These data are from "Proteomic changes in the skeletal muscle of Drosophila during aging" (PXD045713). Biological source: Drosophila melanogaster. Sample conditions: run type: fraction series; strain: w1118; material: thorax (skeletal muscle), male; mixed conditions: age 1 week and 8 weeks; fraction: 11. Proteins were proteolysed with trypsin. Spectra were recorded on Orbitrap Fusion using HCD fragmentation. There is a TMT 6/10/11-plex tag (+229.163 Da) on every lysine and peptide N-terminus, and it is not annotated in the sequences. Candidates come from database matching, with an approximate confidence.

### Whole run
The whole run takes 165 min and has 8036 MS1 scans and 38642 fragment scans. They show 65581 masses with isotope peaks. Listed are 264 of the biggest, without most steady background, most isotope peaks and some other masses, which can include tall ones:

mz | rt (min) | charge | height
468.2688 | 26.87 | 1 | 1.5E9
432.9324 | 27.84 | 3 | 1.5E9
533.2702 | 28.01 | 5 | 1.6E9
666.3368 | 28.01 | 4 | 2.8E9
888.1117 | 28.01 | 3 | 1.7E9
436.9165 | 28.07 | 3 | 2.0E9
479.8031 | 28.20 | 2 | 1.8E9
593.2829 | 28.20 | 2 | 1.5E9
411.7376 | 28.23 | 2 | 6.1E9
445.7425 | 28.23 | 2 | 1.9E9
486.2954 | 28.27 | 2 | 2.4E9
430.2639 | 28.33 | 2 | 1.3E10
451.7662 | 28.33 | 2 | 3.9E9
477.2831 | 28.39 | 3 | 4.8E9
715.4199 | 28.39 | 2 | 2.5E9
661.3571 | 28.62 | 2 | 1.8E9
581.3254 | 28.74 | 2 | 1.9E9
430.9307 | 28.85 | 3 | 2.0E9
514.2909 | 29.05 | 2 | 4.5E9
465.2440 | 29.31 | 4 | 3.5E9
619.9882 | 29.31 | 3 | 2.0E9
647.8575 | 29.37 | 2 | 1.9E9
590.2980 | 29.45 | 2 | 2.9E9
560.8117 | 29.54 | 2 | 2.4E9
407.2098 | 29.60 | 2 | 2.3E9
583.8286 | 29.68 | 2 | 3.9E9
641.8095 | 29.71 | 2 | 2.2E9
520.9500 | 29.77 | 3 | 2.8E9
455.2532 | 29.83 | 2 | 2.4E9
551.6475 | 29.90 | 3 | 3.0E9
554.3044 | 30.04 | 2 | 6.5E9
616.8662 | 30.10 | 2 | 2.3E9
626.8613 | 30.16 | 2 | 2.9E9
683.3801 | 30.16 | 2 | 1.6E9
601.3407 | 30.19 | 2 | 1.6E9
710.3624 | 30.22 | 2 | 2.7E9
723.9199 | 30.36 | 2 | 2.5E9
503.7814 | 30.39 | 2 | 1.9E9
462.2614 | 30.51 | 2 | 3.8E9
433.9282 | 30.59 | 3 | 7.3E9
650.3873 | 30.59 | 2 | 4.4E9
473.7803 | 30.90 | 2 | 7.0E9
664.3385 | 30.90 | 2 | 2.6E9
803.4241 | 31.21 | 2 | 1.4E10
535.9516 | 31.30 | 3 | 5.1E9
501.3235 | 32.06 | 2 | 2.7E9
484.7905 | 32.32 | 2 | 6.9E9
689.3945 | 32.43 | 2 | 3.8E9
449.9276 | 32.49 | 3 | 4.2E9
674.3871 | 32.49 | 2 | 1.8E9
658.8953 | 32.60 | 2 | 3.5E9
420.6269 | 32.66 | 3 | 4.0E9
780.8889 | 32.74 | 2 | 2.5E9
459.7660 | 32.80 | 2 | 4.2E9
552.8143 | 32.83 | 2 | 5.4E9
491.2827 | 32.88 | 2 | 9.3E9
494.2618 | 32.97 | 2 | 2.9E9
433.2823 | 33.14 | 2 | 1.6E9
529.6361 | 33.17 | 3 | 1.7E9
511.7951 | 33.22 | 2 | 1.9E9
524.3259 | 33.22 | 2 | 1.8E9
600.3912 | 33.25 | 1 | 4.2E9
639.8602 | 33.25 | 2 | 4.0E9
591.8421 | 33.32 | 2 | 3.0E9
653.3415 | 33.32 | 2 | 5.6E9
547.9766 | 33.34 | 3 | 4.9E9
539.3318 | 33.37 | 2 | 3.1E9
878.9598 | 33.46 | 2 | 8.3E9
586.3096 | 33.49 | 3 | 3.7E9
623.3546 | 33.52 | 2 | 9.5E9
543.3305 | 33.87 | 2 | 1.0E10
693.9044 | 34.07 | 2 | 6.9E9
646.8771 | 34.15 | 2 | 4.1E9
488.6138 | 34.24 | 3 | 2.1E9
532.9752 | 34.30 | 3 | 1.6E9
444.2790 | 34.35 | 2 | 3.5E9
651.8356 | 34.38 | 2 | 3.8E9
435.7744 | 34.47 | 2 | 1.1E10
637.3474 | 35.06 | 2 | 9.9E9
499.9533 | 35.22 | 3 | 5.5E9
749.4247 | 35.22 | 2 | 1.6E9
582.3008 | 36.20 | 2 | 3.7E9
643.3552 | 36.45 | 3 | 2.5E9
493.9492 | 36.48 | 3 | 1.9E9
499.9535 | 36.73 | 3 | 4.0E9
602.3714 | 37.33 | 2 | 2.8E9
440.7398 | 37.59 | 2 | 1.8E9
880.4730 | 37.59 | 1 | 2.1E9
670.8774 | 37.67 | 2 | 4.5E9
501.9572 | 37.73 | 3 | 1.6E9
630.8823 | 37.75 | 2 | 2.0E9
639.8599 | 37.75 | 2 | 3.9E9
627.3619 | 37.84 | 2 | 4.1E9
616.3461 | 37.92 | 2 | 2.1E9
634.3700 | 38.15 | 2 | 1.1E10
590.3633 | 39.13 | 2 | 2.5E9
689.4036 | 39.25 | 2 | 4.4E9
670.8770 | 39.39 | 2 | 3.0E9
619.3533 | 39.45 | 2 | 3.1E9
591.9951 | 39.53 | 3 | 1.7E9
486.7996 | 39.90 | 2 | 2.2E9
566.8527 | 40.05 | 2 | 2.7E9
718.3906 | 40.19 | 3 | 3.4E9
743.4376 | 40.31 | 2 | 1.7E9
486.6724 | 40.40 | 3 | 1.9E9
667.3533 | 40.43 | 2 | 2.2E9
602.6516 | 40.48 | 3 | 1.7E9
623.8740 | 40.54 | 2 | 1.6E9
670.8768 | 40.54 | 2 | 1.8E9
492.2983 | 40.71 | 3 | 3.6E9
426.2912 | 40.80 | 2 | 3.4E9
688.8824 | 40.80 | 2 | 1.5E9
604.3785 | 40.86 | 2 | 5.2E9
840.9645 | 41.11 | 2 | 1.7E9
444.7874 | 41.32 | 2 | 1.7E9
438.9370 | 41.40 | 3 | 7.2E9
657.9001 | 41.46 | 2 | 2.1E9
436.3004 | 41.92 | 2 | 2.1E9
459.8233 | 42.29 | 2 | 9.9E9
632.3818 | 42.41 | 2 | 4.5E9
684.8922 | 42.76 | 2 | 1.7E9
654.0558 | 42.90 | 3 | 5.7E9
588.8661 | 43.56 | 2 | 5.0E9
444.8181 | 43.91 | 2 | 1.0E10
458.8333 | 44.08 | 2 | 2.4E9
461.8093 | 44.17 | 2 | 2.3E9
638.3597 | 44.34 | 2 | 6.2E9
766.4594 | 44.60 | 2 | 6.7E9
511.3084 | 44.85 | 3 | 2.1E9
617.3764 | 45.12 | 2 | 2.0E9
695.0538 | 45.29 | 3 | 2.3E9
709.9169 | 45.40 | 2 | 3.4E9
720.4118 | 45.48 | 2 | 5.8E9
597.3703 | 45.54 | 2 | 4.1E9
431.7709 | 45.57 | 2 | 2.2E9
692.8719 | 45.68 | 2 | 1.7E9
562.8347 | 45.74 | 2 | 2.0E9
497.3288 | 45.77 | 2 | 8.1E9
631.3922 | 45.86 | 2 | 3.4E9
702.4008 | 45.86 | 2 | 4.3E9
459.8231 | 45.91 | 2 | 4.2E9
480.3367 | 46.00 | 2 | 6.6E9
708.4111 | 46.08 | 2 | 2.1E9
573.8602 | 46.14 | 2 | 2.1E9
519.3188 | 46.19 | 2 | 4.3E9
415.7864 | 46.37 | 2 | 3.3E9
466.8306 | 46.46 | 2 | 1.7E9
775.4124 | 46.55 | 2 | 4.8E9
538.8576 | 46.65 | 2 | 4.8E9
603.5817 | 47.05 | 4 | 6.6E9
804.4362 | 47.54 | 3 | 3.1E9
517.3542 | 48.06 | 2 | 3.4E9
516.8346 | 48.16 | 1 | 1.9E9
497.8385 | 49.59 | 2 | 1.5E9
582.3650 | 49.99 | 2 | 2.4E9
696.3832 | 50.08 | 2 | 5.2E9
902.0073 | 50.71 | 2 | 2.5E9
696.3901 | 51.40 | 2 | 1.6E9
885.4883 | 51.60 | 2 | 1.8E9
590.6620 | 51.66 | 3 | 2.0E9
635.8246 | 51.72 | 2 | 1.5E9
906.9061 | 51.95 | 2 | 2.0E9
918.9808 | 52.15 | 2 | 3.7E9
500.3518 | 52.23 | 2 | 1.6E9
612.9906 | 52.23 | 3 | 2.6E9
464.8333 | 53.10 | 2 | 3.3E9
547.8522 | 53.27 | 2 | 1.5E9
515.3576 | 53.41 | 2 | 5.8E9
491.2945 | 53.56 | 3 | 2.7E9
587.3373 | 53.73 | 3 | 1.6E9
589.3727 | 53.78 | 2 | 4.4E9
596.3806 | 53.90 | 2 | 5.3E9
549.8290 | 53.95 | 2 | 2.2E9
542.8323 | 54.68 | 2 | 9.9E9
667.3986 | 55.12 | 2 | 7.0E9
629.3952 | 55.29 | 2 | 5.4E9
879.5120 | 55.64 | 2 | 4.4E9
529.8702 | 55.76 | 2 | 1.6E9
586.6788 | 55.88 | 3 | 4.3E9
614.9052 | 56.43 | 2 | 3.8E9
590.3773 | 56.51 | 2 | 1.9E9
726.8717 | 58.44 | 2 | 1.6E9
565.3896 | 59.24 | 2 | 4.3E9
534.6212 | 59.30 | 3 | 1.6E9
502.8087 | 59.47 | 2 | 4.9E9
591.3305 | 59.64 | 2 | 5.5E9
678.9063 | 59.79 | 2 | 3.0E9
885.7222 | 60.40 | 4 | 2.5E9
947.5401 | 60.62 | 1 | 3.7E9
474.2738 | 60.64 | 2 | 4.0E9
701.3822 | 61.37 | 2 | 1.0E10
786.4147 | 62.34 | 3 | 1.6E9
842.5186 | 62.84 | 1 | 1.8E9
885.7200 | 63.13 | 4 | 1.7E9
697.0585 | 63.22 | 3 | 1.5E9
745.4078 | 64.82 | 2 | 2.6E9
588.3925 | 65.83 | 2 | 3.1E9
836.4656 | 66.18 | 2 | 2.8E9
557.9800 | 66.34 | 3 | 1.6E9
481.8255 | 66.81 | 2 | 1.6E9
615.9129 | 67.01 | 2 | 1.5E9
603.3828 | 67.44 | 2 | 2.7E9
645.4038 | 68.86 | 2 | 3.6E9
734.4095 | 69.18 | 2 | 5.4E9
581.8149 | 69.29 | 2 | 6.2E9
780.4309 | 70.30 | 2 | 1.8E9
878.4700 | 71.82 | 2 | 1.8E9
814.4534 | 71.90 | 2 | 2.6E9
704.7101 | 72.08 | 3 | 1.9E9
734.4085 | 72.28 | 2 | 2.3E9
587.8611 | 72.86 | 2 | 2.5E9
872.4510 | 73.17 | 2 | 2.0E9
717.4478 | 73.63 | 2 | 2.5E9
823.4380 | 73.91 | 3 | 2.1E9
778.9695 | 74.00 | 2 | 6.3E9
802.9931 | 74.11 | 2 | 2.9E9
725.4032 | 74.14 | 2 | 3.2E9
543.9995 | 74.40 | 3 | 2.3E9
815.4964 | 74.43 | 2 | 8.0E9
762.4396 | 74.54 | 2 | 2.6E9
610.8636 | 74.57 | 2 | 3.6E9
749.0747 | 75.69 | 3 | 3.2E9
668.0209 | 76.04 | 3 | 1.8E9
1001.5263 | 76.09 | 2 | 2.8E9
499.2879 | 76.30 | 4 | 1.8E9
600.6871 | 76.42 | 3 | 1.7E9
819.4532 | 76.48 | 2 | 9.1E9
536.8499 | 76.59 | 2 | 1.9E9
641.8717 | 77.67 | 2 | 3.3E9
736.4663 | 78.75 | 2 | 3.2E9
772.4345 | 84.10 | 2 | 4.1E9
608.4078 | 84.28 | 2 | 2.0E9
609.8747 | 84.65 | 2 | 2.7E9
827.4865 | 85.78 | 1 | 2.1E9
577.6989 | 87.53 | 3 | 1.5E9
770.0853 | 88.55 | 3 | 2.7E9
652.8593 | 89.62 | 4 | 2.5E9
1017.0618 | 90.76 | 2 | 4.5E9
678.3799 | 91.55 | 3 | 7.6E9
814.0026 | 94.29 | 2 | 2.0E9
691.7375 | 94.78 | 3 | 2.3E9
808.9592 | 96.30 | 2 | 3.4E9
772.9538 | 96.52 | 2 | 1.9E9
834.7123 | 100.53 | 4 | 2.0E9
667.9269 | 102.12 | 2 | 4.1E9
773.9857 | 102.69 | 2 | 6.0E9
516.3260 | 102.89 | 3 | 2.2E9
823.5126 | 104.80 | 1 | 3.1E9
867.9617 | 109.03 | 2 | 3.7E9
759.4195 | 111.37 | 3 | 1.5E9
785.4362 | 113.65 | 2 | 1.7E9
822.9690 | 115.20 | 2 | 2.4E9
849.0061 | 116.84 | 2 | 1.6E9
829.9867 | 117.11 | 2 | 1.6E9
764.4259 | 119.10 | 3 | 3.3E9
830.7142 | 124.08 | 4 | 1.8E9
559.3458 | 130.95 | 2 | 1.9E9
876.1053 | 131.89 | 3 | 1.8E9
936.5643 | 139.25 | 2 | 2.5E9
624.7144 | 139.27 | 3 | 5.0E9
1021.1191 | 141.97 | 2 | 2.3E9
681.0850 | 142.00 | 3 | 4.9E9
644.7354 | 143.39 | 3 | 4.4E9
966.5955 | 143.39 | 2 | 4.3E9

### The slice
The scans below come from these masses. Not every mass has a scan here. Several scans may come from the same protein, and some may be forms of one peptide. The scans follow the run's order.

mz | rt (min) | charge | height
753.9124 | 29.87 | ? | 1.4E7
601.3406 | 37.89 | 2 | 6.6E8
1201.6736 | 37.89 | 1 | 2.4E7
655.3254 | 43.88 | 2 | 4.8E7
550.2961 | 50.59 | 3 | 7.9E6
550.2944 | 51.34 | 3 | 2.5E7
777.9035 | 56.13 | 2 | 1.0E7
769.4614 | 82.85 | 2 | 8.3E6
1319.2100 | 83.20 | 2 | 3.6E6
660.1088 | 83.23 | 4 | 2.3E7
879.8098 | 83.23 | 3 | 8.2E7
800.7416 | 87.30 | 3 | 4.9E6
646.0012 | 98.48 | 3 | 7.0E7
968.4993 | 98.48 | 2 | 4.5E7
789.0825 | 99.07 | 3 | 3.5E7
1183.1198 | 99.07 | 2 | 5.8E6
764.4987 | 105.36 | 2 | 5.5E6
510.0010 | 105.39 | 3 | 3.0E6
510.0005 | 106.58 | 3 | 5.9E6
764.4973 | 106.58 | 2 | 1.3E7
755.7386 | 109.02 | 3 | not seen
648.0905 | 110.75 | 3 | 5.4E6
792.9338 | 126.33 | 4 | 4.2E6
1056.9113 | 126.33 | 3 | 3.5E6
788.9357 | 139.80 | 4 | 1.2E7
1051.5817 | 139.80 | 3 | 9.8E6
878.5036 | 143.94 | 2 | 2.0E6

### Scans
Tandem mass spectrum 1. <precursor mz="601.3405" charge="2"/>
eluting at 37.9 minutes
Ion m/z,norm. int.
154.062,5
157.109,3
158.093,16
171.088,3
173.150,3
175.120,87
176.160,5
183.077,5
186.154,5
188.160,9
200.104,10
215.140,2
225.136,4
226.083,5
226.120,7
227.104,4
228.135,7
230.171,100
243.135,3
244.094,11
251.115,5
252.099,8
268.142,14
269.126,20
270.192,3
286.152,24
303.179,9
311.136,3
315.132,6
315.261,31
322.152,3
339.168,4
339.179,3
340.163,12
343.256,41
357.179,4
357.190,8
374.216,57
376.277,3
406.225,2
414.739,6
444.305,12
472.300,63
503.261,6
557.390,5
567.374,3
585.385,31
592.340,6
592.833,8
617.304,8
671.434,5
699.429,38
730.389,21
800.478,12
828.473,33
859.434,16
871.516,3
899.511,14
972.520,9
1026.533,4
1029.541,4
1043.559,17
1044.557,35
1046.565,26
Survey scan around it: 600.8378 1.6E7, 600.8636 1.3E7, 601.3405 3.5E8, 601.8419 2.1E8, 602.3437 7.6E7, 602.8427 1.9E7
Annotated peaks: 175.120 y1, 303.179 y2, 374.216 y3, 503.261 y4, 617.304 y5, 730.389 y6, 859.434 y7, 343.256 b1, 472.300 b2, 585.385 b3, 699.429 b4, 828.473 b5, 899.511 b6, 157.109 y1-H2O, 158.093 y1-NH3, 286.152 y2-NH3, 357.190 y3-NH3, 567.374 b3-H2O, 315.261 a1, 444.305 a2, 557.390 a3, 671.434 a4, 800.478 a5, 871.516 a6, 592.340 precursor-H2O++, 592.833 precursor-NH3++, 200.104 internal AQ, 215.140 internal EL-CO, 226.083 internal NE-H2O, 228.135 internal LN, 243.135 internal EL, 244.094 internal NE, 315.132 internal NEA, 339.168 internal ELN-H2O, 357.179 internal ELN, 230.171 whole tag
Top candidate: LELNEAQR (confident)
Protein: Clathrin heavy chain (Chc, P29742)

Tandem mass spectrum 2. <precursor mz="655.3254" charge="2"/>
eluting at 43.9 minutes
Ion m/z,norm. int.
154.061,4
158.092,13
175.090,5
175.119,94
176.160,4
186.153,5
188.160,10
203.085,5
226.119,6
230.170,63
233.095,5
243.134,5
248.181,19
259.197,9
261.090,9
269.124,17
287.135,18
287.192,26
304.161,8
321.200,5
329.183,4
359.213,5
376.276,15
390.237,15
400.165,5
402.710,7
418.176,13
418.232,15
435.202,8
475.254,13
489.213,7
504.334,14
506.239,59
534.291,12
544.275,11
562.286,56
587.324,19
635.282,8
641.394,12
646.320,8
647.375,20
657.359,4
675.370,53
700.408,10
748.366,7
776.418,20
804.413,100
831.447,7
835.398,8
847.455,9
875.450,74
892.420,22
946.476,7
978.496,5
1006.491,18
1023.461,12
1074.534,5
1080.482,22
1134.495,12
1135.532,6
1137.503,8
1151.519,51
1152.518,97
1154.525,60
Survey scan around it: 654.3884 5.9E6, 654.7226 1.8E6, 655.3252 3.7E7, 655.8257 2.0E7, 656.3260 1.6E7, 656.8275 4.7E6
Annotated peaks: 175.119 y1, 304.161 y2, 435.202 y3, 506.239 y4, 635.282 y5, 748.366 y6, 835.398 y7, 892.420 y8, 1023.461 y9, 287.192 b1, 418.232 b2, 475.254 b3, 562.286 b4, 675.370 b5, 804.413 b6, 875.450 b7, 1006.491 b8, 1135.532 b9, 158.092 y1-NH3, 287.135 y2-NH3, 418.176 y3-NH3, 489.213 y4-NH3, 544.275 b4-H2O, 657.359 b5-H2O, 259.197 a1, 390.237 a2, 534.291 a4, 647.375 a5, 776.418 a6, 847.455 a7, 978.496 a8, 646.320 precursor-H2O++, 175.090 internal AM-CO, 203.085 internal AM, 233.095 internal ME-CO, 243.134 internal LE, 261.090 internal ME, 230.170 whole tag
Top candidate: GMGSLEAMER (confident)
Protein: Inosine-5'-monophosphate dehydrogenase (ras, Q07152)

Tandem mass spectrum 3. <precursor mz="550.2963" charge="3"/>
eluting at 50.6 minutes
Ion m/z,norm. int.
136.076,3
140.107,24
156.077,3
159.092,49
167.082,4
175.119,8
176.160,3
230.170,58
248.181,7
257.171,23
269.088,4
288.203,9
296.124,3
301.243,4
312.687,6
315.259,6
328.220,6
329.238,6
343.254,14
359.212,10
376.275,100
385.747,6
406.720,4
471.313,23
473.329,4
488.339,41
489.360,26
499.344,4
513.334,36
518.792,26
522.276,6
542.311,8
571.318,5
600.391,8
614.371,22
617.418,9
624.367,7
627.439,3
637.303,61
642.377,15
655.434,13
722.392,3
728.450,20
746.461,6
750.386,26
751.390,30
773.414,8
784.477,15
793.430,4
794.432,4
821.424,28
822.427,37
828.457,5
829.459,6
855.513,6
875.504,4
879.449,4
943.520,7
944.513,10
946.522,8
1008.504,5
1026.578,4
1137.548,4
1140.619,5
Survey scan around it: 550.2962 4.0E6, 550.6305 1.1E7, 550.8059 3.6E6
Annotated peaks: 376.275 y1, 513.334 y2, 257.171 y2++, 642.377 y3, 828.457 y4, 359.212 b1, 522.276 b2, 637.303 b3, 750.386 b4, 821.424 b5, 624.367 y3-H2O, 312.687 y3-H2O++, 722.392 a4, 793.430 a5, 136.076 Imm-Y, 159.092 Imm-W, 230.170 whole tag
Top candidate: EYDLAWEHK (confident)
Protein: Oxysterol-binding protein (CG1513-RA, D3DMG7)

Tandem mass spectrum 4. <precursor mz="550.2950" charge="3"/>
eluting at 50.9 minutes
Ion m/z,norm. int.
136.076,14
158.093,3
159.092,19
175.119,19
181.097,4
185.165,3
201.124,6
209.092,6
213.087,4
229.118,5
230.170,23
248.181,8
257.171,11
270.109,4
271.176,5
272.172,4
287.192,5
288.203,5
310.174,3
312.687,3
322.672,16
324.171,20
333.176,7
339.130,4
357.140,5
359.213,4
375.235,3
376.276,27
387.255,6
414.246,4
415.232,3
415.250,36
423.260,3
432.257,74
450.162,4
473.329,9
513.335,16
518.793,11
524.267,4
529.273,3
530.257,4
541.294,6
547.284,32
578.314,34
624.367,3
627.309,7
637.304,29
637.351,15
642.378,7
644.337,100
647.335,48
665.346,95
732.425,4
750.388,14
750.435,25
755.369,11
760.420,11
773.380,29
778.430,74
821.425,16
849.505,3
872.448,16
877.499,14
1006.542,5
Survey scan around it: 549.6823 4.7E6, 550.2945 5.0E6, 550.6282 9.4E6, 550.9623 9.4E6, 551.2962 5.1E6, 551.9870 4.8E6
The same precursor as scan 3 and at about the same time. The peaks in common include that scan's b1, b3, b4, b5, y1, y2, y2++ and y3.
Annotated peaks: 376.276 y1, 513.335 y2, 257.171 y2++, 642.378 y3, 359.213 b1, 637.304 b3, 750.388 b4, 821.425 b5, 624.367 y3-H2O, 312.687 y3-H2O++, 136.076 Imm-Y, 159.092 Imm-W, 230.170 whole tag
Top candidate: EYDLAWEHK (confident)
Protein: Oxysterol-binding protein (CG1513-RA, D3DMG7)
Probable second peptide in the scan: GQYSLVEPDGSIR, 3+, precursor 550.63. Ions: 175.119 y1, 288.203 y2, 375.235 y3, 415.250 b2, 432.257 y4, 547.284 y5, 578.314 b3, 644.337 y6, 665.346 b4, 773.380 y7, 778.430 b5, 872.448 y8, 877.499 b6, 1006.542 b7

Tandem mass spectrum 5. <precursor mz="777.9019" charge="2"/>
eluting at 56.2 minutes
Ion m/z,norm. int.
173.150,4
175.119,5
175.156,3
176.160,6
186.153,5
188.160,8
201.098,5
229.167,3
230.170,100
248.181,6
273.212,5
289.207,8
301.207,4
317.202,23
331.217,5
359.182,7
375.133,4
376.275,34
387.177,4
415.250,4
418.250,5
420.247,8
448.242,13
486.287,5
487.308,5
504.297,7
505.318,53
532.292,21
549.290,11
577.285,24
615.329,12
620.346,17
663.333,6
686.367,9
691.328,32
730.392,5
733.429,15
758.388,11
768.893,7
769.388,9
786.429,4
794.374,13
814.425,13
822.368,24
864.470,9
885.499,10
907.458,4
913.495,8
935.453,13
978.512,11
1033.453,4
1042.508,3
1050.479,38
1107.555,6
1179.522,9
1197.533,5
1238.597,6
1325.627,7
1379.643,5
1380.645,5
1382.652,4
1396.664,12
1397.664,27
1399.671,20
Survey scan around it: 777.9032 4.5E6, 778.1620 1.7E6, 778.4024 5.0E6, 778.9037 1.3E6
Annotated peaks: 376.275 y1, 505.318 y2, 620.346 y3, 733.429 y4, 864.470 y5, 978.512 y6, 1107.555 y7, 1238.597 y8, 317.202 b1, 448.242 b2, 577.285 b3, 691.328 b4, 822.368 b5, 935.453 b6, 1050.479 b7, 1179.522 b8, 487.308 y2-H2O, 1033.453 b7-NH3, 289.207 a1, 420.247 a2, 549.290 a3, 663.333 a4, 794.374 a5, 907.458 a6, 768.893 precursor-H2O++, 769.388 precursor-NH3++, 375.133 internal MEN, 230.170 whole tag
Top candidate: SMENMLDEK (confident)
Protein: CIN85 and CD2AP related, isoform J (cindr, A0A0B4KI34)

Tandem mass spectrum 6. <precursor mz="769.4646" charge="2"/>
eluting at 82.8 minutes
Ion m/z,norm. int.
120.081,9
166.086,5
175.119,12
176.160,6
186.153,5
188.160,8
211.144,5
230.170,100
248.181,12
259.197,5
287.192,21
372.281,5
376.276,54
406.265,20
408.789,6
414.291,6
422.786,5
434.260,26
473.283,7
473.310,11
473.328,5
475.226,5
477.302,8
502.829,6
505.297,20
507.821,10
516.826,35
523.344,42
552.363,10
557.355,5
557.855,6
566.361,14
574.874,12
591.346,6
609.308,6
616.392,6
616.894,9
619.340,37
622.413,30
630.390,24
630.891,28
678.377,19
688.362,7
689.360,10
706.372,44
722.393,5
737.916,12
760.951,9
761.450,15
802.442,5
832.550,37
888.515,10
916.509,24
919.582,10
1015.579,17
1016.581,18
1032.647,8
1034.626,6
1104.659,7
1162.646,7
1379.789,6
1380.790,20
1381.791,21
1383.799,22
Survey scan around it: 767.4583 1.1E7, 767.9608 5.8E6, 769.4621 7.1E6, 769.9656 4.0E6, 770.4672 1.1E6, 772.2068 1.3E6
Annotated peaks: 376.276 y1, 523.344 y2, 622.413 y3, 832.550 y5, 919.582 y6, 1104.659 y8, 287.192 b1, 434.260 b2, 505.297 b3, 619.340 b4, 706.372 b5, 916.509 b7, 1015.579 b8, 1162.646 b9, 688.362 b5-H2O, 259.197 a1, 406.265 a2, 477.302 a3, 591.346 a4, 678.377 a5, 888.515 a7, 760.951 precursor-NH3++, 211.144 internal PI, 120.081 Imm-F, 230.170 whole tag, 761.450 precursor-NH3++ M+1, 1016.581 b8 M+1
Top candidate: GFANSPIVFK (confident)
Protein: BRCA2-interacting transcriptional repressor EMSY (EMSY, Q9VQ58)

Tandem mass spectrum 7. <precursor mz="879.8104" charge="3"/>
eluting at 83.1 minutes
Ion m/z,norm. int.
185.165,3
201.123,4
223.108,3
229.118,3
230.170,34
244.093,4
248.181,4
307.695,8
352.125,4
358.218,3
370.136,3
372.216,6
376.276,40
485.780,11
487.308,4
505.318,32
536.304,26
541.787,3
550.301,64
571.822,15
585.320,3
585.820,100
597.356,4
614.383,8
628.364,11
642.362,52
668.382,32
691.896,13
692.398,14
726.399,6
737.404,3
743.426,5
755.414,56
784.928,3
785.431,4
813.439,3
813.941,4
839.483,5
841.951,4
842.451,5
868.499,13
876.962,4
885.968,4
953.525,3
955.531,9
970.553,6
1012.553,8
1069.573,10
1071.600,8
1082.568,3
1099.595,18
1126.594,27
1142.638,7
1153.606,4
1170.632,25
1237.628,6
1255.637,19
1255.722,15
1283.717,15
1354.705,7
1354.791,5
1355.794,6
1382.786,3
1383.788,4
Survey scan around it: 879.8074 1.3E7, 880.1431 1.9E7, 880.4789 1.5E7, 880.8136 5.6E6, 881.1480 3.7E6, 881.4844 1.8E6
Annotated peaks: 376.276 y1, 505.318 y2, 668.382 y3, 755.414 y4, 868.499 y5, 955.531 y6, 1012.553 y7, 1069.573 y8, 1126.594 y9, 1255.637 y10, 1354.705 y11, 614.383 b3, 307.695 b3++, 743.426 b4, 372.216 b4++, 970.553 b6, 485.780 b6++, 1099.595 b7, 550.301 b7++, 1170.632 b8, 585.820 b8++, 1283.717 b9, 642.362 b9++, 1382.786 b10, 691.896 b10++, 784.928 b12++, 813.439 b13++, 841.951 b14++, 487.308 y2-H2O, 737.404 y4-H2O, 1237.628 y10-H2O, 597.356 b3-NH3, 726.399 b4-NH3, 839.483 b5-NH3, 953.525 b6-NH3, 1082.568 b7-NH3, 541.787 b7-NH3++, 1153.606 b8-NH3, 1071.600 a7, 1142.638 a8, 1255.722 a9, 1354.791 a10, 201.123 internal SL, 229.118 internal VE, 244.093 internal NE, 230.170 whole tag, 692.398 b10++ M+1, 785.431 b12++ M+1, 813.941 b13++ M+1, 842.451 b14++ M+1, 1355.794 a10 M+1, 1383.788 b10 M+1
Top candidate: LRDEINEALVEGGGSLSYEK (confident)
Protein: Cytochrome P450 6g1 (Cyp6g1, Q9V674)

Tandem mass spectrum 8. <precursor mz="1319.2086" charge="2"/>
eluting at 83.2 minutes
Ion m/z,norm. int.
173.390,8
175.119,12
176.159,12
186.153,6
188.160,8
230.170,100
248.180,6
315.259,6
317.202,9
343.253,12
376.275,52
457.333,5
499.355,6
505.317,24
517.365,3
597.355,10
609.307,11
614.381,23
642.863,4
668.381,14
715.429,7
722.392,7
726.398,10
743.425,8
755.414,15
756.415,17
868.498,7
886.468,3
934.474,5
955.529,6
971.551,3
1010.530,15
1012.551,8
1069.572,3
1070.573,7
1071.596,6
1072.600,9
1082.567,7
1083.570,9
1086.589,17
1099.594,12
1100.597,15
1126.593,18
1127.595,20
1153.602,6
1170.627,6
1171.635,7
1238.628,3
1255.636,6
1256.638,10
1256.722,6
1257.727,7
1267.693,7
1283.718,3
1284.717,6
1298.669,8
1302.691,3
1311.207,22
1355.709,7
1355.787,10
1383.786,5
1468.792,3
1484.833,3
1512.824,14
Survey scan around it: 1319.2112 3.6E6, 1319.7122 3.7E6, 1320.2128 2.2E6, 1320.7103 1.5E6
Same neutral mass as scan 7, at another charge and at about the same time. Shared peaks include scan 7's y3, y4, y5, y6, y7, y8, y9 and y10.
Annotated peaks: 376.275 y1, 505.317 y2, 668.381 y3, 755.414 y4, 868.498 y5, 955.529 y6, 1012.551 y7, 1069.572 y8, 1126.593 y9, 1255.636 y10, 343.253 b1, 499.355 b2, 614.381 b3, 743.425 b4, 1099.594 b7, 1170.627 b8, 1283.718 b9, 756.415 b11++, 597.355 b3-NH3, 726.398 b4-NH3, 1082.567 b7-NH3, 1153.602 b8-NH3, 315.259 a1, 715.429 a4, 1071.596 a7, 230.170 whole tag, 1083.570 b7-NH3 M+1, 1100.597 b7 M+1, 1127.595 y9 M+1, 1171.635 b8 M+1
Top candidate: LRDEINEALVEGGGSLSYEK (confident)
Protein: Cytochrome P450 6g1 (Cyp6g1, Q9V674)

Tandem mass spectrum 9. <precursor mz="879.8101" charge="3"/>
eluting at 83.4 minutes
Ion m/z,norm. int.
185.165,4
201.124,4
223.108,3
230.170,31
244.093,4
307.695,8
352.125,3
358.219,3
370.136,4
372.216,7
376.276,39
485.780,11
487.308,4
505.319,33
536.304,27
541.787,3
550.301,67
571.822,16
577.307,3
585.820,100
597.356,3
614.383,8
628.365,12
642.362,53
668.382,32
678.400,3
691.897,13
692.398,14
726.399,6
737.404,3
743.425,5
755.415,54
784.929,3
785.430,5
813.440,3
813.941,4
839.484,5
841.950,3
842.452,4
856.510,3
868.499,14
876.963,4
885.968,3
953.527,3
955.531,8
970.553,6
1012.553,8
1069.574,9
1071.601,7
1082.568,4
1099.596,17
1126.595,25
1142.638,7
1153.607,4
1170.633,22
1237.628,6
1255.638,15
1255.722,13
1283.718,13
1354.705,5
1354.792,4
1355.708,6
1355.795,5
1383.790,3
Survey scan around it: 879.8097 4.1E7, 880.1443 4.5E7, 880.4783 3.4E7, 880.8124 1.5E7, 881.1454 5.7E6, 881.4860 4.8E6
Same precursor as scan 7 and at about the same time. Shared peaks include scan 7's y4, y5, y6, y7, y8, y9, y10 and y11.
Annotated peaks: 376.276 y1, 505.319 y2, 668.382 y3, 755.415 y4, 868.499 y5, 955.531 y6, 1012.553 y7, 1069.574 y8, 1126.595 y9, 1255.638 y10, 1354.705 y11, 614.383 b3, 307.695 b3++, 743.425 b4, 372.216 b4++, 856.510 b5, 970.553 b6, 485.780 b6++, 1099.596 b7, 550.301 b7++, 1170.633 b8, 585.820 b8++, 1283.718 b9, 642.362 b9++, 691.897 b10++, 784.929 b12++, 813.440 b13++, 841.950 b14++, 487.308 y2-H2O, 737.404 y4-H2O, 1237.628 y10-H2O, 597.356 b3-NH3, 726.399 b4-NH3, 839.484 b5-NH3, 953.527 b6-NH3, 1082.568 b7-NH3, 541.787 b7-NH3++, 1153.607 b8-NH3, 577.307 b8-NH3++, 1071.601 a7, 1142.638 a8, 1255.722 a9, 201.124 internal SL, 244.093 internal NE, 230.170 whole tag, 692.398 b10++ M+1, 785.430 b12++ M+1, 813.941 b13++ M+1, 842.452 b14++ M+1, 1355.708 y11 M+1
Top candidate: LRDEINEALVEGGGSLSYEK (confident)
Protein: Cytochrome P450 6g1 (Cyp6g1, Q9V674)

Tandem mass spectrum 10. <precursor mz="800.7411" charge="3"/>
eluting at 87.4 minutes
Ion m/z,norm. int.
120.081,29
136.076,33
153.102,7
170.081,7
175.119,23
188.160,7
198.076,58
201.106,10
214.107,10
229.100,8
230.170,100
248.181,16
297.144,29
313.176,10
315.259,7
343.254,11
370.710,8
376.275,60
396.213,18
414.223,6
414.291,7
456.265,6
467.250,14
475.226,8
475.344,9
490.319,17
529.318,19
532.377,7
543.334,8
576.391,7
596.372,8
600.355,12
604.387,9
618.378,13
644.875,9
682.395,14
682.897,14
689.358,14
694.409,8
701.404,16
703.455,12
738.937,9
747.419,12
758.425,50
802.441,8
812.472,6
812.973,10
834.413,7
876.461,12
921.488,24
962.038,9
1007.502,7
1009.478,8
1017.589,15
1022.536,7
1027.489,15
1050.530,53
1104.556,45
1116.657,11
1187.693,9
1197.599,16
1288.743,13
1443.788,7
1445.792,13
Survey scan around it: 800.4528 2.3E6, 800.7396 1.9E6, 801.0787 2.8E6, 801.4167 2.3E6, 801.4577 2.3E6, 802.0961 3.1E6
Annotated peaks: 376.275 y1, 490.319 y2, 618.378 y3, 747.419 y4, 876.461 y5, 1007.502 y6, 1104.556 y7, 343.254 b1, 414.291 b2, 529.318 b3, 600.355 b4, 701.404 b5, 758.425 b6, 921.488 b7, 1050.530 b8, 1197.599 b9, 315.259 a1, 1022.536 a8, 201.106 internal PM-CO, 229.100 internal PM, 120.081 Imm-F, 136.076 Imm-Y, 230.170 whole tag
Top candidate: IADATGYEFVPMEEQNK (confident)
Protein: Probable cleavage and polyadenylation specificity factor subunit 2 (Cpsf100, Q9V3D6)

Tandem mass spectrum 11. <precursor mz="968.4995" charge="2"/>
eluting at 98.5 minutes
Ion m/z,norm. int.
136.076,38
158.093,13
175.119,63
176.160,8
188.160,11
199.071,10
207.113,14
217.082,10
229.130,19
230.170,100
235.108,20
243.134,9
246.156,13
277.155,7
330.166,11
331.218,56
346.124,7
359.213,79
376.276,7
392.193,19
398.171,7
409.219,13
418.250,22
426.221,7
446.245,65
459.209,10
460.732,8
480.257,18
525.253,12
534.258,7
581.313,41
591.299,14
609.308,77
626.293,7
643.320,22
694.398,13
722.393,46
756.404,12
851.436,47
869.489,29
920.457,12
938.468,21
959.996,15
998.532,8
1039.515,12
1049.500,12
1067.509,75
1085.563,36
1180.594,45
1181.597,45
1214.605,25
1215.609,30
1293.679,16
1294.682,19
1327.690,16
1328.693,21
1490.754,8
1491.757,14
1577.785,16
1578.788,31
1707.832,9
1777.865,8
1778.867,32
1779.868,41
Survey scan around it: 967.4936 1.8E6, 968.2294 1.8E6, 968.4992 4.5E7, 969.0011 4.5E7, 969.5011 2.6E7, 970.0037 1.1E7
Annotated peaks: 175.119 y1, 246.156 y2, 409.219 y3, 480.257 y4, 643.320 y5, 756.404 y6, 869.489 y7, 998.532 y8, 1085.563 y9, 1214.605 y10, 1327.690 y11, 1490.754 y12, 1577.785 y13, 359.213 b1, 446.245 b2, 609.308 b3, 722.393 b4, 851.436 b5, 938.468 b6, 1067.509 b7, 1180.594 b8, 1293.679 b9, 158.093 y1-NH3, 229.130 y2-NH3, 392.193 y3-NH3, 626.293 y5-NH3, 591.299 b3-H2O, 920.457 b6-H2O, 1049.500 b7-H2O, 331.218 a1, 418.250 a2, 581.313 a3, 694.398 a4, 1039.515 a7, 199.071 internal ES-H2O, 207.113 internal YA-CO, 217.082 internal ES, 235.108 internal YA, 243.134 internal IE, 277.155 internal YI, 330.166 internal IES, 346.124 internal ESE, 398.171 internal YAY, 459.209 internal IESE, 136.076 Imm-Y, 230.170 whole tag, 1181.597 b8 M+1, 1215.609 y10 M+1, 1294.682 b9 M+1, 1328.693 y11 M+1, 1491.757 y12 M+1
Top candidate: ESYIESELIYAYAR (confident)
Protein: Clathrin heavy chain (Chc, P29742)

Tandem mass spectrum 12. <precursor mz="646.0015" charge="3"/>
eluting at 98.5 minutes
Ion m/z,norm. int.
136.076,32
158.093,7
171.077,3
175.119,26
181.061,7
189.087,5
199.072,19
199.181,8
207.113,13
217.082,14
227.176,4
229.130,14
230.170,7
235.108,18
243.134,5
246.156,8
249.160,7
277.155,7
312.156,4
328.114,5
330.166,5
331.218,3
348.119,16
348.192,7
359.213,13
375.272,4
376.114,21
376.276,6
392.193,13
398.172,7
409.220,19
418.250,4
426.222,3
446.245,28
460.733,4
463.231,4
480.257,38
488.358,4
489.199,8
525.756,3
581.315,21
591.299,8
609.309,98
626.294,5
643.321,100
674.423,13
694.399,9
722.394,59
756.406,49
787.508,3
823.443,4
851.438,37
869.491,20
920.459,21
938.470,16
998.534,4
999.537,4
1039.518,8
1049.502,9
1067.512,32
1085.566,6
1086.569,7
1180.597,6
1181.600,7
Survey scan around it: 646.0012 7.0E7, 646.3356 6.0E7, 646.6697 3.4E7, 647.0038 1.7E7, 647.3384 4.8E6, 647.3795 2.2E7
Same neutral mass as scan 11, in a different charge state and at about the same time. The peaks in common include that scan's y2, y3, y4, y5, y6, y7, y8 and y9.
Annotated peaks: 175.119 y1, 246.156 y2, 409.220 y3, 480.257 y4, 643.321 y5, 756.406 y6, 869.491 y7, 998.534 y8, 1085.566 y9, 359.213 b1, 446.245 b2, 609.309 b3, 722.394 b4, 851.438 b5, 938.470 b6, 1067.512 b7, 1180.597 b8, 158.093 y1-NH3, 229.130 y2-NH3, 392.193 y3-NH3, 463.231 y4-NH3, 626.294 y5-NH3, 591.299 b3-H2O, 920.459 b6-H2O, 1049.502 b7-H2O, 331.218 a1, 418.250 a2, 581.315 a3, 694.399 a4, 823.443 a5, 1039.518 a7, 189.087 internal ES-CO, 199.072 internal ES-H2O, 199.181 internal LI-CO, 207.113 internal YA-CO, 217.082 internal ES, 227.176 internal LI, 235.108 internal YA, 243.134 internal IE, 249.160 internal YI-CO, 277.155 internal YI, 312.156 internal IES-H2O, 330.166 internal IES, 348.192 internal IYA, 398.172 internal YAY, 136.076 Imm-Y, 230.170 whole tag, 999.537 y8 M+1, 1086.569 y9 M+1, 1181.600 b8 M+1
Top candidate: ESYIESELIYAYAR (confident)
Protein: Clathrin heavy chain (Chc, P29742)

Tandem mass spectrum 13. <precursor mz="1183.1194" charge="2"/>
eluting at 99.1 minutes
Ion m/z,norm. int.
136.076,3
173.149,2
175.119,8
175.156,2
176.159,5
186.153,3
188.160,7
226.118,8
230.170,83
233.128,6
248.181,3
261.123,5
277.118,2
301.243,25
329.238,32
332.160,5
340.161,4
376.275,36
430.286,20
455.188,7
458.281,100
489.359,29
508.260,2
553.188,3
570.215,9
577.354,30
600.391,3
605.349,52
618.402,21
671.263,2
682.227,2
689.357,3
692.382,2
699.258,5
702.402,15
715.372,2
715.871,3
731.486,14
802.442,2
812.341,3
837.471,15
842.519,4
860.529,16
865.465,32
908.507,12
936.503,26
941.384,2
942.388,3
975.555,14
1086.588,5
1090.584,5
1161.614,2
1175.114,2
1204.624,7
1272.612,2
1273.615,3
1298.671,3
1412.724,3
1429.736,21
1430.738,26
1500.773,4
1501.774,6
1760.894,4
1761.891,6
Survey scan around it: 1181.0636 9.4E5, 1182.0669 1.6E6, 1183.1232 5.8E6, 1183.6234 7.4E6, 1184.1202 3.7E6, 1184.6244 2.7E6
Annotated peaks: 376.275 y1, 489.359 y2, 618.402 y3, 731.486 y4, 860.529 y5, 975.555 y6, 1090.584 y7, 1204.624 y8, 1429.736 y10, 715.372 y10++, 1500.773 y11, 1760.894 y13, 329.238 b1, 458.281 b2, 605.349 b3, 702.402 b4, 865.465 b5, 936.503 b6, 1161.614 b8, 600.391 y3-H2O, 842.519 y5-H2O, 301.243 a1, 430.286 a2, 577.354 a3, 837.471 a5, 908.507 a6, 226.118 internal PQ, 233.128 internal PY-CO, 261.123 internal PY, 277.118 internal EF, 332.160 internal PYA, 340.161 internal PQN, 455.188 internal PQND, 570.215 internal PQNDD, 699.258 internal PQNDDE, 136.076 Imm-Y, 230.170 whole tag, 715.871 y10++ M+1, 1430.738 y10 M+1, 1501.774 y11 M+1, 1761.891 y13 M+1
Top candidate: VEFPYAPQNDDELELK (confident)
Protein: CIN85 and CD2AP related, isoform J (cindr, A0A0B4KI34)

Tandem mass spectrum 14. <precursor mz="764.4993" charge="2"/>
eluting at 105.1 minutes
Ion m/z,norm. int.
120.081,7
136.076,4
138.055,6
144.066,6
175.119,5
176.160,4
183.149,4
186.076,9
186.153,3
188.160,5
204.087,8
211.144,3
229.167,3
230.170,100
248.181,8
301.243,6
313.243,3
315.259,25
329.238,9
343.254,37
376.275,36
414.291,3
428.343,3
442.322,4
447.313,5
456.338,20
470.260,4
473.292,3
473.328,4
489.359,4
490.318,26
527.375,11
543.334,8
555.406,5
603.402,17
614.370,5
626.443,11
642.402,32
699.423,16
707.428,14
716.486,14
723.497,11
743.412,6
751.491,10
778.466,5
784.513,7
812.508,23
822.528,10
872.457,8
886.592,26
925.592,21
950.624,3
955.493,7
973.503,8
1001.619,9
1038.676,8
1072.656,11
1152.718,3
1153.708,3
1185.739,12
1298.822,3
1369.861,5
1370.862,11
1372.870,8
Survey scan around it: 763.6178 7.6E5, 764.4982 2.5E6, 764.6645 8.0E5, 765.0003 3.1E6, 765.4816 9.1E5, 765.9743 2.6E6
Annotated peaks: 376.275 y1, 490.318 y2, 603.402 y3, 716.486 y4, 886.592 y6, 1001.619 y7, 1072.656 y8, 1185.739 y9, 343.254 b1, 456.338 b2, 527.375 b3, 642.402 b4, 699.423 b5, 812.508 b6, 925.592 b7, 1038.676 b8, 1152.718 b9, 473.292 y2-NH3, 315.259 a1, 428.343 a2, 784.513 a6, 230.170 whole tag
Top candidate: ILADGLLINK (confident)
Protein: Factor of interpulse interval (fipi, Q9VR25)

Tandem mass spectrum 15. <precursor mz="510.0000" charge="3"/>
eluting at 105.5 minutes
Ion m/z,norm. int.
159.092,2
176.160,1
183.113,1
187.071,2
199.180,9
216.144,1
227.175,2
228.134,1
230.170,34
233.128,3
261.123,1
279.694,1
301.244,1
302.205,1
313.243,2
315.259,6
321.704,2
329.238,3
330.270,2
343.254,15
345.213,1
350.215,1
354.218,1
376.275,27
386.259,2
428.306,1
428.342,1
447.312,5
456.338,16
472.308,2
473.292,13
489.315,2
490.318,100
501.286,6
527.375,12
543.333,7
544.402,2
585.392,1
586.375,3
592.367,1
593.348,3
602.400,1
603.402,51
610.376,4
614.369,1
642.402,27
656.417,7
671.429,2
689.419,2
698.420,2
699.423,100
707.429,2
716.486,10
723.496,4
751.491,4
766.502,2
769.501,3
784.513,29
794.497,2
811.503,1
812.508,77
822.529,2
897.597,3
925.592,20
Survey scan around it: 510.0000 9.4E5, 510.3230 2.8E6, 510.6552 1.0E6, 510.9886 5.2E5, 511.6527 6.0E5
Same neutral mass as scan 14, at another charge and at about the same time. The peaks in common include that scan's b4, b5, b6, b7, y1, y2, y3 and y4.
Annotated peaks: 376.275 y1, 490.318 y2, 603.402 y3, 302.205 y3++, 716.486 y4, 343.254 b1, 456.338 b2, 527.375 b3, 642.402 b4, 699.423 b5, 812.508 b6, 925.592 b7, 472.308 y2-H2O, 473.292 y2-NH3, 585.392 y3-H2O, 586.375 y3-NH3, 794.497 b6-H2O, 315.259 a1, 428.342 a2, 671.429 a5, 784.513 a6, 897.597 a7, 187.071 internal AD, 199.180 internal LL-CO, 227.175 internal LL, 228.134 internal IN, 230.170 whole tag
Top candidate: ILADGLLINK (confident)
Protein: Factor of interpulse interval (fipi, Q9VR25)

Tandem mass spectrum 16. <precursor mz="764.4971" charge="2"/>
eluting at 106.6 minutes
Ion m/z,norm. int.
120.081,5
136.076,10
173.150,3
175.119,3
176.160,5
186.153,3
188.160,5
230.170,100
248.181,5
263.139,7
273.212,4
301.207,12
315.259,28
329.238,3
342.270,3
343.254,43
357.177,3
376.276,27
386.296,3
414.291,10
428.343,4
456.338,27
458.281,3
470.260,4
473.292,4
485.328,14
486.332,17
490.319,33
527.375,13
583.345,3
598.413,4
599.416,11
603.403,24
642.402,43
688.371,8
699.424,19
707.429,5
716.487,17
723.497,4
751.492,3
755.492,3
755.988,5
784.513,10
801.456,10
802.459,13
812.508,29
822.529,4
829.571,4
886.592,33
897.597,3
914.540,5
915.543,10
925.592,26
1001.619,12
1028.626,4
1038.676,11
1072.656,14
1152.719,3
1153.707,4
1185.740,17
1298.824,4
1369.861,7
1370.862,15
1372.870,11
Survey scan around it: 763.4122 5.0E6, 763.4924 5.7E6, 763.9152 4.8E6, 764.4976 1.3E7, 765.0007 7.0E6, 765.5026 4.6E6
The same neutral mass as scan 15, in a different charge state. The peaks in common include scan 15's b4, b5, b6, b7, y1, y2, y3 and y4.
Annotated peaks: 376.276 y1, 490.319 y2, 603.403 y3, 716.487 y4, 829.571 y5, 886.592 y6, 1001.619 y7, 1072.656 y8, 1185.740 y9, 343.254 b1, 456.338 b2, 527.375 b3, 642.402 b4, 699.424 b5, 812.508 b6, 925.592 b7, 1038.676 b8, 1152.719 b9, 473.292 y2-NH3, 315.259 a1, 428.343 a2, 784.513 a6, 897.597 a7, 755.492 precursor-H2O++, 755.988 precursor-NH3++, 357.177 internal LADG, 230.170 whole tag
Top candidate: ILADGLLINK (confident)
Protein: Factor of interpulse interval (fipi, Q9VR25)

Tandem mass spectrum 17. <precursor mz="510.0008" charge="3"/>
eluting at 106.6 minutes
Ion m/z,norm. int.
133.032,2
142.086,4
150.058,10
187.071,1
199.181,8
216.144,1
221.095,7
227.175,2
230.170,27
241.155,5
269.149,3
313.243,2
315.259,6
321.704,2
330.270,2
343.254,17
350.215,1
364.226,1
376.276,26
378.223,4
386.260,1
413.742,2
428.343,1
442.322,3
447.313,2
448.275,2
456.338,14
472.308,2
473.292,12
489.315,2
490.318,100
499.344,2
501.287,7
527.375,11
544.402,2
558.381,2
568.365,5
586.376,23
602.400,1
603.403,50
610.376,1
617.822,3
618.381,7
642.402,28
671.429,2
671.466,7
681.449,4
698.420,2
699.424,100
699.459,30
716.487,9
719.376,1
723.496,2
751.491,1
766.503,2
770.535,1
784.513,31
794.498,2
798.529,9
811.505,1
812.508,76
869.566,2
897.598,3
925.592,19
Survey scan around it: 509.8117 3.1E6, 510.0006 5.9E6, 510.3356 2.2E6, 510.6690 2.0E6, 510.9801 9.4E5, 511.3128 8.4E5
The same neutral mass as scan 16, in a different charge state and at about the same time. Shared peaks include that scan's b4, b5, b6, b7, y1, y2, y3 and y4.
Annotated peaks: 376.276 y1, 490.318 y2, 603.403 y3, 716.487 y4, 343.254 b1, 456.338 b2, 527.375 b3, 642.402 b4, 699.424 b5, 812.508 b6, 925.592 b7, 472.308 y2-H2O, 473.292 y2-NH3, 586.376 y3-NH3, 699.459 y4-NH3, 869.566 y6-NH3, 794.498 b6-H2O, 315.259 a1, 428.343 a2, 671.429 a5, 784.513 a6, 897.598 a7, 187.071 internal AD, 199.181 internal LL-CO, 227.175 internal LL, 230.170 whole tag
Top candidate: ILADGLLINK (confident)
Protein: Factor of interpulse interval (fipi, Q9VR25)

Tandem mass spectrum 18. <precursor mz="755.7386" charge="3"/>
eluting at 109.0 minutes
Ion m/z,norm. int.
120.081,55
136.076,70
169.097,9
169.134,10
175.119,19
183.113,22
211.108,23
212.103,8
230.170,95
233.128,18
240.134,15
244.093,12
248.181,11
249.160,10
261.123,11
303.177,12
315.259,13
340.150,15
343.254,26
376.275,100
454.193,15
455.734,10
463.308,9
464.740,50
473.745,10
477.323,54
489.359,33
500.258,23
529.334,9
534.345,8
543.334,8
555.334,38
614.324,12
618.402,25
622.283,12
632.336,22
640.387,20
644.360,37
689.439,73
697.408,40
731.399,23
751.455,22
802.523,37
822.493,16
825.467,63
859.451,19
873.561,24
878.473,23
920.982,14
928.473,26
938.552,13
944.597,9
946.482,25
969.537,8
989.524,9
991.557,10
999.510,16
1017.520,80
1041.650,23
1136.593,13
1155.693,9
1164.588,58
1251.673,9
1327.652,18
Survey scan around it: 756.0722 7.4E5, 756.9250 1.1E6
Annotated peaks: 376.275 y1, 477.323 y2, 640.387 y3, 697.408 y4, 825.467 y6, 938.552 y7, 343.254 b1, 529.334 b2, 644.360 b3, 731.399 b4, 859.451 b5, 946.482 b6, 1017.520 b7, 1164.588 b8, 1327.652 b9, 928.473 b6-H2O, 999.510 b7-H2O, 315.259 a1, 989.524 a7, 1136.593 a8, 120.081 Imm-F, 136.076 Imm-Y, 230.170 whole tag
Top candidate: LWDSQSAFYIAGGYTK (confident)
Protein: Oxysterol-binding protein (CG1513-RA, D3DMG7)

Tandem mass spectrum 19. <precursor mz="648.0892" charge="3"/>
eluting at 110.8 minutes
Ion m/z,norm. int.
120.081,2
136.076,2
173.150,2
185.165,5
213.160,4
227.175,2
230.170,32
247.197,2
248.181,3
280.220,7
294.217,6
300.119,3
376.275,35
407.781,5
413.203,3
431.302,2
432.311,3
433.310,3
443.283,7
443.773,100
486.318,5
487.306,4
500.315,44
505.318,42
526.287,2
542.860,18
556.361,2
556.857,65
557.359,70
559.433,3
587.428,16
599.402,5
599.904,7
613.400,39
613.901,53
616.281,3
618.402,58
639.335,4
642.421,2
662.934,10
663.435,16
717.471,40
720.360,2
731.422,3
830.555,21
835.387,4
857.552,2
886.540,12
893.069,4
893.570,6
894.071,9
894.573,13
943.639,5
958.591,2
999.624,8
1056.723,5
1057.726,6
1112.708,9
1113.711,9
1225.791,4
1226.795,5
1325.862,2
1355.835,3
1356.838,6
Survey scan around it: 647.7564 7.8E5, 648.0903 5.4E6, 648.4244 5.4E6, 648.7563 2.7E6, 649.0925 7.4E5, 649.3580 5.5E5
Annotated peaks: 376.275 y1, 505.318 y2, 618.402 y3, 717.471 y4, 830.555 y5, 943.639 y6, 1056.723 y7, 1355.835 y10, 587.428 b1, 294.217 b1++, 886.540 b4, 443.773 b4++, 999.624 b5, 500.315 b5++, 1112.708 b6, 556.857 b6++, 1225.791 b7, 613.400 b7++, 662.934 b8++, 487.306 y2-H2O, 559.433 a1, 642.421 precursor-NH3+++, 185.165 internal LV-CO, 213.160 internal LV, 227.175 internal LL, 300.119 internal PSD, 413.203 internal PSDL, 526.287 internal PSDLL, 230.170 whole tag, 557.359 b6++ M+1, 613.901 b7++ M+1, 663.435 b8++ M+1, 1057.726 y7 M+1, 1113.711 b6 M+1, 1226.795 b7 M+1
Top candidate: KPSDLLLVLEK (confident)
Protein: Uncharacterized protein, isoform A (Dmel\CG12531, Q9VWD3)

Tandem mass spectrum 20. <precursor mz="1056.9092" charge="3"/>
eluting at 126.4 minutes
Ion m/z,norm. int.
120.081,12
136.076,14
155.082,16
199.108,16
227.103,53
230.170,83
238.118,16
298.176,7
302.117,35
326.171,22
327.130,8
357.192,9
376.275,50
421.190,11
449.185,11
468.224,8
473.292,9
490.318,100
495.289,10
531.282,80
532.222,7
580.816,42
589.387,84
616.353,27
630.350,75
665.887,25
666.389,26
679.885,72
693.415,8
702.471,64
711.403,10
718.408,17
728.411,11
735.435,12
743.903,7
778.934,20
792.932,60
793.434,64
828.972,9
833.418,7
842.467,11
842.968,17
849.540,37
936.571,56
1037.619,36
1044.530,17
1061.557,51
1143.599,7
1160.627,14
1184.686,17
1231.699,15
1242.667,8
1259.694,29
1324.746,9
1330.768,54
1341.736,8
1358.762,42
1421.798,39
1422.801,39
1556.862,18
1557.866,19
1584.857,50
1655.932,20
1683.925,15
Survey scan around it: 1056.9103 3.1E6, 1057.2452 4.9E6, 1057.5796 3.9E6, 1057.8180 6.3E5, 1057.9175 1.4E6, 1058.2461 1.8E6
Annotated peaks: 376.275 y1, 490.318 y2, 589.387 y3, 702.471 y4, 849.540 y5, 936.571 y6, 1037.619 y7, 1184.686 y8, 735.435 b4, 1061.557 b7, 531.282 b7++, 1160.627 b8, 580.816 b8++, 1259.694 b9, 630.350 b9++, 1358.762 b10, 679.885 b10++, 728.411 b11++, 1584.857 b12, 792.932 b12++, 1683.925 b13, 842.467 b13++, 473.292 y2-NH3, 1324.746 y10-CH4SO, 1421.798 y11-CH4SO, 718.408 b4-NH3, 1044.530 b7-NH3, 1143.599 b8-NH3, 1242.667 b9-NH3, 1341.736 b10-NH3, 1231.699 a9, 1330.768 a10, 1556.862 a12, 1655.932 a13, 155.082 internal PG, 199.108 internal PE-CO, 227.103 internal PE, 302.117 internal PGM(ox), 326.171 internal VPE, 327.130 internal PND, 449.185 internal PGM(ox)F, 120.081 Imm-F, 230.170 whole tag, 793.434 b12++ M+1, 842.968 b13++ M+1, 1422.801 y11-CH4SO M+1, 1557.866 a12 M+1
Top candidate: TTFRPNDVVVPEVPGM(ox)FTSFLVNK (confident)
Protein: Transmembrane protein 70 homolog, mitochondrial (Tmem70, Q95SS8)

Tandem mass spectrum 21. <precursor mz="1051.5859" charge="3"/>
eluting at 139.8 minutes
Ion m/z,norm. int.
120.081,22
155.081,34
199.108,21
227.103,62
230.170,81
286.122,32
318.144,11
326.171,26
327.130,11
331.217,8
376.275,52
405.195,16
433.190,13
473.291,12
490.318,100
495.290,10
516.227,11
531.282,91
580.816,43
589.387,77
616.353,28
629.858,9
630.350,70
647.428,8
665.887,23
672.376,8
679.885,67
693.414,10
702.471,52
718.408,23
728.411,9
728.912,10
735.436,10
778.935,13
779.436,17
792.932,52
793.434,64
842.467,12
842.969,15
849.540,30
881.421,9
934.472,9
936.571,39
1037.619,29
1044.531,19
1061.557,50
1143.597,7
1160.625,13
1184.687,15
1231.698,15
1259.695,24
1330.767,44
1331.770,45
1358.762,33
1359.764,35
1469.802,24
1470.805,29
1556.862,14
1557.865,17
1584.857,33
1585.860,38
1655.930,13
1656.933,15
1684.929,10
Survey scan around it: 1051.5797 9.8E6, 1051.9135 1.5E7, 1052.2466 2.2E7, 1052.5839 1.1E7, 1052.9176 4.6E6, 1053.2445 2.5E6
Against scan 20, the neutral mass is about 15.97 Da lighter. The peaks in common include that scan's y1, y2, y3, y4, y5, y6, y7 and y8.
Annotated peaks: 376.275 y1, 490.318 y2, 589.387 y3, 702.471 y4, 849.540 y5, 936.571 y6, 1037.619 y7, 1184.687 y8, 1469.802 y11, 331.217 b1, 735.436 b4, 1061.557 b7, 531.282 b7++, 1160.625 b8, 580.816 b8++, 1259.695 b9, 630.350 b9++, 1358.762 b10, 679.885 b10++, 728.411 b11++, 1584.857 b12, 792.932 b12++, 842.467 b13++, 473.291 y2-NH3, 718.408 b4-NH3, 1044.531 b7-NH3, 1143.597 b8-NH3, 1231.698 a9, 1330.767 a10, 1556.862 a12, 155.081 internal PG, 199.108 internal PE-CO, 227.103 internal PE, 286.122 internal PGM, 326.171 internal VPE, 327.130 internal PND, 433.190 internal PGMF, 120.081 Imm-F, 230.170 whole tag, 728.912 b11++ M+1, 793.434 b12++ M+1, 842.969 b13++ M+1, 1331.770 a10 M+1, 1359.764 b10 M+1, 1470.805 y11 M+1, 1557.865 a12 M+1, 1585.860 b12 M+1
Top candidate: TTFRPNDVVVPEVPGMFTSFLVNK (probable)
Protein: Transmembrane protein 70 homolog, mitochondrial (Tmem70, Q95SS8)

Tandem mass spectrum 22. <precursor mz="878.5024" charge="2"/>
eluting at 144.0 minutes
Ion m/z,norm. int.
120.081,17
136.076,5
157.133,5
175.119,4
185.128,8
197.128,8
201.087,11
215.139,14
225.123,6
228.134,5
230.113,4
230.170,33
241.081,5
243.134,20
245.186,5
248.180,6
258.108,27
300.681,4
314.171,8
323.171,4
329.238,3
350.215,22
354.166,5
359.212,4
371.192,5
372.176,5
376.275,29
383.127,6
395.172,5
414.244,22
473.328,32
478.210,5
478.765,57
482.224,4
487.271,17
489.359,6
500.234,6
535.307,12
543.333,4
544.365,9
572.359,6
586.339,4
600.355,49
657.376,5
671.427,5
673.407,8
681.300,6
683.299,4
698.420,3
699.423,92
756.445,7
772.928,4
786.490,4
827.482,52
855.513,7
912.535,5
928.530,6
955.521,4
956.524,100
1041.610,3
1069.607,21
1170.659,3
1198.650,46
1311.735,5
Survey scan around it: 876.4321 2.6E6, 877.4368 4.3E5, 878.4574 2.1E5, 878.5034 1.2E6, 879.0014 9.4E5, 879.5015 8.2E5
Annotated peaks: 245.186 y2, 359.212 b1, 487.271 b2, 600.355 b3, 699.423 b4, 827.482 b5, 956.524 b6, 1069.607 b7, 1198.650 b8, 1311.735 b9, 572.359 a3, 671.427 a4, 928.530 a6, 1041.610 a7, 1170.659 a8, 157.133 internal LA-CO, 185.128 internal LA, 201.087 internal AE, 215.139 internal EL-CO, 225.123 internal EL-H2O, 228.134 internal VQ, 230.113 internal QE-CO, 243.134 internal EL, 258.108 internal QE, 314.171 internal ELA, 354.166 internal ELE-H2O, 371.192 internal QEL, 372.176 internal ELE, 500.234 internal QELE, 230.170 whole tag
Top candidate: EQLVQELELAELL (confident)
Protein: RING-type E3 ubiquitin transferase (CG1317, Q6AWJ1)

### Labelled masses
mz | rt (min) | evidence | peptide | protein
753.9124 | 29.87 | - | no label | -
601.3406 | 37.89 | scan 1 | LELNEAQR | Chc
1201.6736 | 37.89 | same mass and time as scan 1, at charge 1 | LELNEAQR | Chc
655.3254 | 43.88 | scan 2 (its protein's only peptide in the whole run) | GMGSLEAMER | ras (rests on one peptide)
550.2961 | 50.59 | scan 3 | EYDLAWEHK | Oxysterol-binding protein (D3DMG7)
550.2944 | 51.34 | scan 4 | EYDLAWEHK | Oxysterol-binding protein (D3DMG7)
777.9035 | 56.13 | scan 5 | SMENMLDEK | cindr
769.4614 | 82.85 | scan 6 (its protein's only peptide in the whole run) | GFANSPIVFK | EMSY (rests on one peptide)
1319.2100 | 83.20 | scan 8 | LRDEINEALVEGGGSLSYEK | Cyp6g1
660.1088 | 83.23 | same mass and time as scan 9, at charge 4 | LRDEINEALVEGGGSLSYEK | Cyp6g1
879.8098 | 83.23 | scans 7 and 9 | LRDEINEALVEGGGSLSYEK | Cyp6g1
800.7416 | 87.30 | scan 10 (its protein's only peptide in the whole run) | IADATGYEFVPMEEQNK | Cpsf100 (rests on one peptide)
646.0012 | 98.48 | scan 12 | ESYIESELIYAYAR | Chc
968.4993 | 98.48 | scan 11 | ESYIESELIYAYAR | Chc
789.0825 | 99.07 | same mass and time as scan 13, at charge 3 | VEFPYAPQNDDELELK | cindr
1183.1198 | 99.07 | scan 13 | VEFPYAPQNDDELELK | cindr
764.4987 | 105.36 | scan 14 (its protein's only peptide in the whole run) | ILADGLLINK | fipi (rests on one peptide)
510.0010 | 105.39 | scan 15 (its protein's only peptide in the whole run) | ILADGLLINK | fipi (rests on one peptide)
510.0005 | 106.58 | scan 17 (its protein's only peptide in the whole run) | ILADGLLINK | fipi (rests on one peptide)
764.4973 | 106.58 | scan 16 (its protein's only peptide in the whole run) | ILADGLLINK | fipi (rests on one peptide)
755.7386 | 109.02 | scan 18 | LWDSQSAFYIAGGYTK | Oxysterol-binding protein (D3DMG7)
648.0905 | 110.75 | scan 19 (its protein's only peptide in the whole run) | KPSDLLLVLEK | Uncharacterized protein, isoform A (Q9VWD3) (rests on one peptide)
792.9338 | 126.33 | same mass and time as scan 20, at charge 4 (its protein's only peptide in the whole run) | TTFRPNDVVVPEVPGM(ox)FTSFLVNK | Tmem70 (rests on one peptide)
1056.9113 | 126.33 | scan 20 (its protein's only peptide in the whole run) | TTFRPNDVVVPEVPGM(ox)FTSFLVNK | Tmem70 (rests on one peptide)
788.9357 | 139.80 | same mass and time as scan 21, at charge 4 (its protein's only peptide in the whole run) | TTFRPNDVVVPEVPGMFTSFLVNK | Tmem70 (rests on one peptide)
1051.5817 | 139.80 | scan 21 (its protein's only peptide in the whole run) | TTFRPNDVVVPEVPGMFTSFLVNK | Tmem70 (rests on one peptide)
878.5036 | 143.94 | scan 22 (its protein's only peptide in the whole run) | EQLVQELELAELL | RING-type E3 ubiquitin transferase (Q6AWJ1) (rests on one peptide)

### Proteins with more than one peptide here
- Scans 1, 11 and 12: 2 peptides of Clathrin heavy chain (Chc, P29742). These scans cover residues 1167-1180 and 1614-1621 of its 1678 residues.
- Scans 3, 4 and 18: 2 peptides of Oxysterol-binding protein (CG1513-RA, D3DMG7). These scans cover residues 126-141 and 748-756 of its 784 residues.
- Scans 5 and 13: 2 peptides of CIN85 and CD2AP related, isoform J (cindr, A0A0B4KI34). These scans cover residues 260-275 and 542-550 of its 941 residues.